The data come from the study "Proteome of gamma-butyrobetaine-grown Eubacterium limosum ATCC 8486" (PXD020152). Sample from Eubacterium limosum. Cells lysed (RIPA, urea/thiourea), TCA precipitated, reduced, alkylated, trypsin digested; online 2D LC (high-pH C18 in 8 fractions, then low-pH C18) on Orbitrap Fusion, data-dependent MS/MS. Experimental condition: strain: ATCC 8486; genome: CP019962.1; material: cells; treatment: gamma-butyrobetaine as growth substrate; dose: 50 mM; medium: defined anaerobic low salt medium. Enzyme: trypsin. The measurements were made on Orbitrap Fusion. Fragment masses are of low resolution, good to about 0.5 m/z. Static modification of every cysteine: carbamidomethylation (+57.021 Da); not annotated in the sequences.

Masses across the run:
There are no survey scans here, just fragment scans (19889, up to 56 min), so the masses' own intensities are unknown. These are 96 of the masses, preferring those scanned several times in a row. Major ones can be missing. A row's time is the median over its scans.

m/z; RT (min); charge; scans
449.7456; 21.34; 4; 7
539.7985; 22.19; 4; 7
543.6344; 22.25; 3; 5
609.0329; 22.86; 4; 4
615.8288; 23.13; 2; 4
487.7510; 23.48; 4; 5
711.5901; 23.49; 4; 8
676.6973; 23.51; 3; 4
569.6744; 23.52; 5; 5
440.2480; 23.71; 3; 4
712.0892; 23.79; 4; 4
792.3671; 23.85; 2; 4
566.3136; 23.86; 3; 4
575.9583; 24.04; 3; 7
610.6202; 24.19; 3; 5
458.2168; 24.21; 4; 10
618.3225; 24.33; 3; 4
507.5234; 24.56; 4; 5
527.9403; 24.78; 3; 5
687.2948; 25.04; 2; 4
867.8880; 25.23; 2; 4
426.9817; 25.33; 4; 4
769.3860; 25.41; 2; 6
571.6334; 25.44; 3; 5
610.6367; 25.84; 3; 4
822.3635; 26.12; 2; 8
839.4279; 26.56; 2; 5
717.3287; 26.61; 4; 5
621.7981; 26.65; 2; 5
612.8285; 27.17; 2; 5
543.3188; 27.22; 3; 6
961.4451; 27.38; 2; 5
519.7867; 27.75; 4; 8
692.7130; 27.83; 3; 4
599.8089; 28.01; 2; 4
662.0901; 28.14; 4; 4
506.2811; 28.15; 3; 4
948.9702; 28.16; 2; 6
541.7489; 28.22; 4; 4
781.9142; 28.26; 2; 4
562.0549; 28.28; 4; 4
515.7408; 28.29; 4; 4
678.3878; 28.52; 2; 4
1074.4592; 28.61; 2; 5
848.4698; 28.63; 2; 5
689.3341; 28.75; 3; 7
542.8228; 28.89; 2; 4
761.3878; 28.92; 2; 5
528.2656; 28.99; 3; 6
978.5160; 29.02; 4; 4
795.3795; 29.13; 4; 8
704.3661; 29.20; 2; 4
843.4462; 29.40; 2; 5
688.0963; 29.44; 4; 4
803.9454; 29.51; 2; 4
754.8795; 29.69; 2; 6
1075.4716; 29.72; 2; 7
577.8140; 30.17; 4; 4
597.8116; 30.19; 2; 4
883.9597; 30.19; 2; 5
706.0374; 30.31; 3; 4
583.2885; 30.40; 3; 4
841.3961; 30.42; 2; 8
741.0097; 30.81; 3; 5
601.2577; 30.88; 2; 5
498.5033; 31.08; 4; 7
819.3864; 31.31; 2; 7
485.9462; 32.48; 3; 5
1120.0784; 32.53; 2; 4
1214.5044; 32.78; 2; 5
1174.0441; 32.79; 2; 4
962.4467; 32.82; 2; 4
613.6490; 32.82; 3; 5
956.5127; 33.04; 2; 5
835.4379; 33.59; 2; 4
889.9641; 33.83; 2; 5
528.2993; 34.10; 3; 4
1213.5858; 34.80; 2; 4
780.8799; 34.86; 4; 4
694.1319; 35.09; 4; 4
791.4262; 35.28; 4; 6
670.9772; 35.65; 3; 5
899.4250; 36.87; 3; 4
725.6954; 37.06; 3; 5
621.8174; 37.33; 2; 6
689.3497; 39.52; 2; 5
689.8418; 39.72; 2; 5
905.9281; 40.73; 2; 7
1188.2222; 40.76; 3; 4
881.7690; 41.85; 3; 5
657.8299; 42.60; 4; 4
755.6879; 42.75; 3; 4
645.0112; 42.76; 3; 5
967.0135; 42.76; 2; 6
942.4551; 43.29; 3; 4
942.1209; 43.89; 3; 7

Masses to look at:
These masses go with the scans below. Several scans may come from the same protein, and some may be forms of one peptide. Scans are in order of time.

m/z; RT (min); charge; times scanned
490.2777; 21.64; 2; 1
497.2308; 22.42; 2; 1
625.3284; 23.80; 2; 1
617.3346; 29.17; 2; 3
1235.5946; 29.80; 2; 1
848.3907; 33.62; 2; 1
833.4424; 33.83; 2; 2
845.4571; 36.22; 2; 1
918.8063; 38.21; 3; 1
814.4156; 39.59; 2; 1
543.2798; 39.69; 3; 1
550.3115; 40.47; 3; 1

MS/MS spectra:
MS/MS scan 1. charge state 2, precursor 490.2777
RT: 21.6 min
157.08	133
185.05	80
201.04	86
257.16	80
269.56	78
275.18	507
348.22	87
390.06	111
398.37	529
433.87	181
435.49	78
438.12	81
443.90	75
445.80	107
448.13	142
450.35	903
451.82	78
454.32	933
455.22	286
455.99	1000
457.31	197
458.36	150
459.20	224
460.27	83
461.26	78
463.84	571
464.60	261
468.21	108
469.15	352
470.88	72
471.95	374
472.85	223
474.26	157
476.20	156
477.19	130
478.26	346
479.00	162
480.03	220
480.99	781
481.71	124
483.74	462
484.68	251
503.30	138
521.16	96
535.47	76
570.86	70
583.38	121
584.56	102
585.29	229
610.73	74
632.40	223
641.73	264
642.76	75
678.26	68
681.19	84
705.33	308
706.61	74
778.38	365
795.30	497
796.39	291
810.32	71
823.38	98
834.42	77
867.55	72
Peptide call: LAYEIDKK (high, 99%)
From: Small ribosomal subunit protein bS6 (rpsF, A0A0U2VS47)
Fragment matches:
ion	m/z
precursor-H2O++	480.99
y6++	398.37
y2	275.18
y6	795.30
b6	705.33
y6 13C	796.39
b4-H2O	459.20
y5	632.40
y7++	433.87
y4	503.30
a2	157.08
y3	390.06
b3	348.22
b4-H2O 13C	460.27
b2	185.05
y2-H2O	257.16

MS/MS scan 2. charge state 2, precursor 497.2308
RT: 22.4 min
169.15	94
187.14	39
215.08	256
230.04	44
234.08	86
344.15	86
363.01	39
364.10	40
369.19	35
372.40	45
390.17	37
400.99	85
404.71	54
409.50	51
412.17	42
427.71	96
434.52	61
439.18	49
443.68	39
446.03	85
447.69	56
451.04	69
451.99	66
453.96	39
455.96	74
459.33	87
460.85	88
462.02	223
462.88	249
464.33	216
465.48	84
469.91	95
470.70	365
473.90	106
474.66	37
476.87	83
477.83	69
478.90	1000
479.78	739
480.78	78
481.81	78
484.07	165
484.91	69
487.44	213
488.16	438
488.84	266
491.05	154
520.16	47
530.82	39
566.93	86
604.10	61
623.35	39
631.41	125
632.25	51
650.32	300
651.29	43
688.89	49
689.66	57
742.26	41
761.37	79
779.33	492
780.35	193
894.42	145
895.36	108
Peptide call: VDEWTESK (high, 99%)
From: Acyl-[acyl-carrier-protein] thioesterase (B2M23_00620, A0AAC9QQZ7)
Fragment matches:
ion	m/z
y6	779.33
precursor-H2O++	488.16
y5	650.32
b2	215.08
y4	464.33
y6 13C	780.35
y7	894.42
b5	631.41
y2	234.08
b3	344.15
y4 13C	465.48
y6-H2O	761.37
y7++	447.69
y5 13C	651.29
b6-H2O	742.26
a2	187.14
y6++	390.17

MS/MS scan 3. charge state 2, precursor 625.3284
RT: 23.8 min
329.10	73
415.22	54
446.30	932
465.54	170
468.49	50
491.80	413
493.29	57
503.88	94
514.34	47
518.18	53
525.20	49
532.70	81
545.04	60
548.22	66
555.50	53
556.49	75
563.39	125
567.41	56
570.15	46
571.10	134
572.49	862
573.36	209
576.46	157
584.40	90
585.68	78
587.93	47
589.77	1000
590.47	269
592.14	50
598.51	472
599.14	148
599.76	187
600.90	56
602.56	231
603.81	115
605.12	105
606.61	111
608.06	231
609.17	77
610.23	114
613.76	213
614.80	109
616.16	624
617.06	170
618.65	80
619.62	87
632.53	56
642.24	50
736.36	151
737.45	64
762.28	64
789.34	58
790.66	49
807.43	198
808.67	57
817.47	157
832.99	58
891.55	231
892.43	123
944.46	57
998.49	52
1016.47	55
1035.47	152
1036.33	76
Peptide call: ITDLAQAM(+15.99)GVSK (fairly high, 90%)
From: Metal-dependent transcriptional regulator (PTZ04_00940, A0ABT5UIU7)
Fragment matches:
ion	m/z
precursor-H2O++	616.16
y6	608.06
y8	807.43
y10	1035.47
y7	736.36
y6 13C	609.17
y10 13C	1036.33
y7 13C	737.45
y8-H2O	789.34
b10	1016.47
a4	415.22
b10-H2O	998.49
b6	642.24
b5	514.34

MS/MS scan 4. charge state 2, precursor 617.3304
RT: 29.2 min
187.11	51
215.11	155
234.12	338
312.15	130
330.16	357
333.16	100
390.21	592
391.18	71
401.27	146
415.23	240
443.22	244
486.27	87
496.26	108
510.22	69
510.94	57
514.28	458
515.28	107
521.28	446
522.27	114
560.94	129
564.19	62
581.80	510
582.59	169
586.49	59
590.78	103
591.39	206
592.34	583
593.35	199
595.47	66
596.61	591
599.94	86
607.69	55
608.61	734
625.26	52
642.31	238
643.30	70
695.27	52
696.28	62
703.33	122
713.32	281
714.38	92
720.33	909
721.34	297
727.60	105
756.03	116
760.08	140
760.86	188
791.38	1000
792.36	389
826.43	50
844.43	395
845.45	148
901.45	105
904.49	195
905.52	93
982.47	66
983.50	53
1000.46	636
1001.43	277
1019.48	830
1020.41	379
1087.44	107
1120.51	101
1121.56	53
Compared with scan 3, this peptide measures about 16.00 Da lighter. The peaks in common include scan 3's b5 and b6. Shifted by that mass: scan 3's b10 to 1000.46, y6 to 592.34, y7 to 720.33, y8 to 791.38, y10 to 1019.48.
Peptide call: ITDLAQAMGVSK (high, 99%)
From: Metal-dependent transcriptional regulator (PTZ04_00940, A0ABT5UIU7)
Fragment matches:
ion	m/z
y8	791.38
y7	720.33
y10	1019.48
precursor-H2O++	608.61
b10	1000.46
y4	390.21
y6	592.34
b5	514.28
y5	521.28
b8	844.43
y8 13C	792.36
y10 13C	1020.41
b3	330.16
y2	234.12
y7 13C	721.34
b7	713.32
b10 13C	1001.43
b4	443.22
a4	415.23
b6	642.31
y6 13C	593.35
y9	904.49
b2	215.11
b8 13C	845.45
b3-H2O	312.15
y11++	560.94
y7-NH3	703.33
y5 13C	522.27
b5-H2O	496.26
b11	1087.44
b5 13C	515.28
b9	901.45
y11	1120.51
y3	333.16
y9 13C	905.52
b7 13C	714.38
a5	486.27
y4 13C	391.18
b6 13C	643.30
y10++	510.22
b10-H2O	982.47
b7-NH3	696.28
y11 13C	1121.56
b6-NH3	625.26
b7-H2O	695.27
a2	187.11
b8-H2O	826.43

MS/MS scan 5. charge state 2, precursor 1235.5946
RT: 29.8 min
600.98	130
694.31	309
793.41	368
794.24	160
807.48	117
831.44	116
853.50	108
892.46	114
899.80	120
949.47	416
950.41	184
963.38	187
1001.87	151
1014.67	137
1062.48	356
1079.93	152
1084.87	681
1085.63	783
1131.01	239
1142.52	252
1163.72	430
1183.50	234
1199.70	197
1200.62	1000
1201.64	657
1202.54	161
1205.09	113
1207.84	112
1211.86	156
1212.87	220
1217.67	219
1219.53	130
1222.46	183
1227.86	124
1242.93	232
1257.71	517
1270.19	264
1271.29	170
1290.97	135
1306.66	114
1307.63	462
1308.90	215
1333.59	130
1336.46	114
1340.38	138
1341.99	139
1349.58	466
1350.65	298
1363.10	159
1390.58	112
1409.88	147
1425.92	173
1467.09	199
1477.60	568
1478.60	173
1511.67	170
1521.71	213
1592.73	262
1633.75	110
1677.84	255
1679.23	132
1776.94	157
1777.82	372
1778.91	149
Peptide call: SVDGVSFSVDKGETLGVVGESGCGK (high, 99%)
From: ABC transporter ATP-binding protein (B2M23_13690, A0AAC9QVK7)
Fragment matches:
ion	m/z
y22++	1084.87
y15	1477.60
y14	1349.58
b13	1307.63
y12	1163.72
y10	949.47
y8	793.41
y11	1062.48
y7	694.31
y14 13C	1350.65
y16	1592.73
b17	1677.84
y23++	1142.52
b15	1521.71
y10 13C	950.41
y15 13C	1478.60
y8 13C	794.24
b18	1776.94
y18	1778.91
y9	892.46
b14-H2O	1390.58

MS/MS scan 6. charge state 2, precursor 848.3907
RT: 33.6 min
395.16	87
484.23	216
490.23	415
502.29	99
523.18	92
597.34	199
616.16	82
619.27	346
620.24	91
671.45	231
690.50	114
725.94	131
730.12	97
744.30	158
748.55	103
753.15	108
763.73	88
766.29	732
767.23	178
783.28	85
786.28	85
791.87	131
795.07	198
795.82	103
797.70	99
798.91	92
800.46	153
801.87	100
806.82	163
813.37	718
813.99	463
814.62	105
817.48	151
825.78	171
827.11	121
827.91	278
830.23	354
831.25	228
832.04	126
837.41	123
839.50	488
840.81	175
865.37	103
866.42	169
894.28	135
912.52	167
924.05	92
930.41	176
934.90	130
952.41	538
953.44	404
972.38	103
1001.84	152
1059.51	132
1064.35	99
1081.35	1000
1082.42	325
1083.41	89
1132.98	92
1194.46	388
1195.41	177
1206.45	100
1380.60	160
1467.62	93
Peptide call: EVSDAIESVFEEEGR (high, 99%)
From: HAD hydrolase family protein (PTZ04_07990, A0ABT5UMP8)
Fragment matches:
ion	m/z
y9	1081.35
y6	766.29
b8-H2O	813.37
y8	952.41
precursor-H2O++	839.50
y4	490.23
y8 13C	953.44
y10	1194.46
y5	619.27
y9 13C	1082.42
b5-H2O	484.23
b6-H2O	597.34
y6 13C	767.23
y10 13C	1195.41
b9	930.41
y12	1380.60
b7	744.30
b10-H2O	1059.51
y7	865.37
b11	1206.45
b5	502.29
y13	1467.62
y5 13C	620.24

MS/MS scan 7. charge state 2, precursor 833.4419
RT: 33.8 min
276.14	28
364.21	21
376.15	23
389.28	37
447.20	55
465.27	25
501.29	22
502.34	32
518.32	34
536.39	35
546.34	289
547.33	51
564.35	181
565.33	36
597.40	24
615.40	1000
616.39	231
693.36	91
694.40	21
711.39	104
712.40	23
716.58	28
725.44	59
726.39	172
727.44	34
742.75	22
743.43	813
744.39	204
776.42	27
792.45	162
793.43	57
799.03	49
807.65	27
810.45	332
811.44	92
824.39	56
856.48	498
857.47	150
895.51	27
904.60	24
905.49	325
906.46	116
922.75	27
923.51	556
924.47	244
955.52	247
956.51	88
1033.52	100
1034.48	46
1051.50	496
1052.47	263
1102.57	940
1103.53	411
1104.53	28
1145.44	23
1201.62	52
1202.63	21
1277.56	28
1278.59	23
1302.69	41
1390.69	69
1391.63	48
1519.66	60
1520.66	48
Peptide call: AYETVFVLQPELEK (high, 99%)
From: Small ribosomal subunit protein bS6 (rpsF, A0A0U2VS47)
Fragment matches:
ion	m/z
y5	615.40
y9	1102.57
y6	743.43
b8	923.51
y7	856.48
b9	1051.50
y9 13C	1103.53
b7	810.45
b8-H2O	905.49
b5-H2O	546.34
b9 13C	1052.47
y8	955.52
b8 13C	924.47
y5 13C	616.39
y6 13C	744.39
b5	564.35
y6-NH3	726.39
b7-H2O	792.45
y7 13C	857.47
b8-H2O 13C	906.46
b6	711.39
b9-H2O	1033.52
b7 13C	811.44
b6-H2O	693.36
y8 13C	956.51
b12	1390.69
b13	1519.66
y6-H2O	725.44
b4-H2O	447.20
y10	1201.62
b5-H2O 13C	547.33
b13 13C	1520.66
b12 13C	1391.63
y11	1302.69
y3	389.28
b5 13C	565.33
a5	536.39
y6-NH3 13C	727.44
y4	518.32
y2	276.14
b11	1277.56
y12++	716.58
a8	895.51
b4	465.27
y5-H2O	597.40
b11 13C	1278.59
b6 13C	712.40
y4-NH3	501.29
b6-H2O 13C	694.40
y10 13C	1202.63
b3	364.21

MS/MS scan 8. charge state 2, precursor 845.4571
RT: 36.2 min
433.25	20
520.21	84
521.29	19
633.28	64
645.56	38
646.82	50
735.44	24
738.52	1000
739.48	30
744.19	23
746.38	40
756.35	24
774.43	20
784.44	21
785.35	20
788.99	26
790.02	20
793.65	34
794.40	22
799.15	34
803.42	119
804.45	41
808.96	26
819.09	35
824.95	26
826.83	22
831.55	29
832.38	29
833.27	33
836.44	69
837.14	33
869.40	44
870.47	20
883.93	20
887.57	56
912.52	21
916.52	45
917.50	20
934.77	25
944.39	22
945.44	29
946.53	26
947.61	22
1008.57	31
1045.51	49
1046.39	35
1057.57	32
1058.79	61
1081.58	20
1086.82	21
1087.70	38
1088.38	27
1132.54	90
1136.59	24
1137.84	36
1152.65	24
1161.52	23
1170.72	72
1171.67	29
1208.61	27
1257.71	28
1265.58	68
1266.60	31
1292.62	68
Peptide call: LTPIGYEIGLISEER (high, 99%)
From: tRNA uridine 5-carboxymethylaminomethyl modification enzyme MnmG (mnmG, A0AAC9QS12)
Fragment matches:
ion	m/z
y13++	738.52
y7	803.42
y4	520.21
b11	1170.72
y11	1265.58
y5	633.28
b8	887.57
y9	1045.51
b8-H2O	869.40
y7 13C	804.45
y6	746.38
y9 13C	1046.39
b10	1057.57
y11 13C	1266.60
b11 13C	1171.67
b12	1257.71
y10	1208.61
b11-H2O	1152.65
b7-H2O	756.35
b8-H2O 13C	870.47
b7	774.43
y3	433.25
y4 13C	521.29

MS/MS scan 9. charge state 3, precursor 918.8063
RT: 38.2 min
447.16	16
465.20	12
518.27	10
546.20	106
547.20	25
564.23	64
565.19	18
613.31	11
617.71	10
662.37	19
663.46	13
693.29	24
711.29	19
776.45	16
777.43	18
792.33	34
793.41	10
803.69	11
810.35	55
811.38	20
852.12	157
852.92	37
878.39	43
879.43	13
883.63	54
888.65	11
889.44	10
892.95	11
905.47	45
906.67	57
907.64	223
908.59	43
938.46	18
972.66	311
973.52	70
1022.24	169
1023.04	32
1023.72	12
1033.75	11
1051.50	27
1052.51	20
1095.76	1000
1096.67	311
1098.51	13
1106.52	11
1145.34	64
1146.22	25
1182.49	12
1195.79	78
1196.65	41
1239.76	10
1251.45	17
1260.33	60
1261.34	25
Peptide call: AYETVFVLQPELEKEVTDSWIEK with an M+1 precursor (high, 99%)
From: Small ribosomal subunit protein bS6 (rpsF, A0A0U2VS47)
Fragment matches:
ion	m/z
y18++	1095.76
y16++	972.66
y17++	1022.24
y14++	852.12
b5-H2O	546.20
y20++	1195.79
b5	564.23
y19++	1145.34
y21++	1260.33
b7	810.35
b8-H2O	905.47
y7	878.39
b7-H2O	792.33
b9	1051.50
b5-H2O 13C	547.20
b6-H2O	693.29
b9 13C	1052.51
b7 13C	811.38
b5 13C	565.19
y7 13C	879.43
b7-H2O 13C	793.41

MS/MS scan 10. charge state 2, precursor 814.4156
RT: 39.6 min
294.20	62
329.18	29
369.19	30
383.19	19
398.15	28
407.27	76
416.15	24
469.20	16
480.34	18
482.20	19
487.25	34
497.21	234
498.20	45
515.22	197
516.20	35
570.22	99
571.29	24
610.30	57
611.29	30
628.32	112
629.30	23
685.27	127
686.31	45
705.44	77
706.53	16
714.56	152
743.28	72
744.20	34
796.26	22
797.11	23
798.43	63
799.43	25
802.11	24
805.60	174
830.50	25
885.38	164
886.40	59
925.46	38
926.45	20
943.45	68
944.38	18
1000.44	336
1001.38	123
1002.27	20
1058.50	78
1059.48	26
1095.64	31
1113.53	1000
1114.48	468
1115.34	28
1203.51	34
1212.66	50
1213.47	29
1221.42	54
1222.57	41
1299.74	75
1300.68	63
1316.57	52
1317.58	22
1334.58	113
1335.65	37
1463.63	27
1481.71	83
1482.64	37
Peptide call: AEQSVLDSLDYLFK (high, 99%)
From: Small ribosomal subunit protein bS6 (rpsF, A0A0U2VS47)
Fragment matches:
ion	m/z
y9	1113.53
y9 13C	1114.48
y8	1000.44
b5-H2O	497.21
b5	515.22
precursor-H2O++	805.60
y7	885.38
y12++	714.56
y5	685.27
y8 13C	1001.38
b12	1334.58
b6	628.32
y4	570.22
b13	1481.71
b10	1058.50
y3	407.27
y11	1299.74
b7	743.28
b9	943.45
y11 13C	1300.68
y6	798.43
y2	294.20
y7 13C	886.40
b6-H2O	610.30
b11	1221.42
b12-H2O	1316.57
y10	1212.66
y5 13C	686.31
b11 13C	1222.57
b9-H2O	925.46
b12 13C	1335.65
b13 13C	1482.64
b5 13C	516.20
b11-H2O	1203.51
a5	487.25
b7 13C	744.20
y9-H2O	1095.64
y10 13C	1213.47
b3	329.18
b4-H2O	398.15
b13-H2O	1463.63
b10 13C	1059.48
b8	830.50
y6 13C	799.43
y4 13C	571.29
b4	416.15
b6 13C	629.30
b9 13C	944.38

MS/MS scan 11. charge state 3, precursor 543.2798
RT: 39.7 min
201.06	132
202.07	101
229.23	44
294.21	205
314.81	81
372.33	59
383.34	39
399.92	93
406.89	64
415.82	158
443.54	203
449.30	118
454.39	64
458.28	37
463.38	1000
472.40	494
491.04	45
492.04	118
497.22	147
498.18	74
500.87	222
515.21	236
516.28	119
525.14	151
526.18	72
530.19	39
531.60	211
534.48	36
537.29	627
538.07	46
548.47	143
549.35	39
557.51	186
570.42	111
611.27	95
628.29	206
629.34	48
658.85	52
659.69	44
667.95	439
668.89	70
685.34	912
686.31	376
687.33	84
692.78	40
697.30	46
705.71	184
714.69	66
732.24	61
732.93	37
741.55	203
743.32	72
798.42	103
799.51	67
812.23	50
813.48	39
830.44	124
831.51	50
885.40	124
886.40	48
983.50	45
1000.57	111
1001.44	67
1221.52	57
Same neutral mass as scan 10, in a different charge state and at about the same time. Shared peaks include that scan's b8, b11, y2, y4, y5, y6, y7 and y8.
Peptide call: AEQSVLDSLDYLFK (high, 99%)
From: Small ribosomal subunit protein bS6 (rpsF, A0A0U2VS47)
Fragment matches:
ion	m/z
b9-H2O++	463.38
y5	685.34
precursor-H2O+++	537.29
b9++	472.40
b12++	667.95
y5 13C	686.31
b5	515.21
y8++	500.87
b6	628.29
y2	294.21
y7++	443.54
b13++	741.55
y9++	557.51
b8++	415.82
b5-H2O	497.22
y9-H2O++	548.47
b2	201.06
b8	830.44
y7	885.40
y8	1000.57
y4	570.42
y6	798.42
b11++ or b6-NH3	611.27
y6++	399.92
b6++	314.81
b7	743.32
y8 13C	1001.44
y6 13C	799.51
b7++	372.33
b11	1221.52
b12-H2O++	658.85
b8 13C	831.51
y7 13C	886.40
b6 13C	629.34

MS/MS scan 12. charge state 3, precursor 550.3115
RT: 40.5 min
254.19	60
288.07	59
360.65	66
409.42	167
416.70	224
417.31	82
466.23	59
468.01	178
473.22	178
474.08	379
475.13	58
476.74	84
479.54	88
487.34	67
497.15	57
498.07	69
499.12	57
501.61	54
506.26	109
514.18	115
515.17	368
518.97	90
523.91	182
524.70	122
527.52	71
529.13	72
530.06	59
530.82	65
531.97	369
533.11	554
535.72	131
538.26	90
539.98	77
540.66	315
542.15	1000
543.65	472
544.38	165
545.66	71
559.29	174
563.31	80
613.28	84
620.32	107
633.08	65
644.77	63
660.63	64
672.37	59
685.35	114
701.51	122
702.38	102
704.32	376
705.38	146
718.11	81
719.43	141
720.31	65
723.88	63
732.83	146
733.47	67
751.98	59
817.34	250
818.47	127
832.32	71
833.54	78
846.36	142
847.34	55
Peptide call: SQAYIGVLIDDIITK (fairly high, 90%)
From: tRNA uridine 5-carboxymethylaminomethyl modification enzyme MnmG (mnmG, A0AAC9QS12)
Fragment matches:
ion	m/z
y10++	543.65
y4	474.08
y6	704.32
y9++	515.17
y7	817.34
b8++	416.70
b9++	473.22
y7++	409.42
y6 13C	705.38
b7	719.43
y7 13C	818.47
b13++	701.51
b6	620.32
b5	563.31
b8	832.32
b10++	530.82
b7 13C	720.31
b12++	644.77
b14++	751.98
y4 13C	475.13

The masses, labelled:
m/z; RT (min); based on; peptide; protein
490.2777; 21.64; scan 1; LAYEIDKK; rpsF
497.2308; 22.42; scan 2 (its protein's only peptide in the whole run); VDEWTESK; Acyl-[acyl-carrier-protein] thioesterase (A0AAC9QQZ7) (rests on one peptide)
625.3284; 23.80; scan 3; ITDLAQAM(+15.99)GVSK; Metal-dependent transcriptional regulator (A0ABT5UIU7)
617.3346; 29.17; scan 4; ITDLAQAMGVSK; Metal-dependent transcriptional regulator (A0ABT5UIU7)
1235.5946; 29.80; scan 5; SVDGVSFSVDKGETLGVVGESGCGK; ABC transporter ATP-binding protein (A0AAC9QVK7)
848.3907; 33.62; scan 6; EVSDAIESVFEEEGR; HAD hydrolase family protein (A0ABT5UMP8)
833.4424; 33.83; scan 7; AYETVFVLQPELEK; rpsF
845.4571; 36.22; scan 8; LTPIGYEIGLISEER; mnmG
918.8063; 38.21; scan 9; AYETVFVLQPELEKEVTDSWIEK with an M+1 precursor; rpsF
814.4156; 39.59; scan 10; AEQSVLDSLDYLFK; rpsF
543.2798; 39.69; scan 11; AEQSVLDSLDYLFK; rpsF
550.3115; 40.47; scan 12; SQAYIGVLIDDIITK; mnmG

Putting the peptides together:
- Scans 1, 7, 9, 10 and 11: 4 peptides of Small ribosomal subunit protein bS6 (rpsF, A0A0U2VS47). These scans cover residues 3-25, 47-54 and 67-80 of its 95 residues.
- Scans 8 and 12: 2 peptides of tRNA uridine 5-carboxymethylaminomethyl modification enzyme MnmG (mnmG, A0AAC9QS12). These scans cover residues 406-420 and 448-462 of its 633 residues.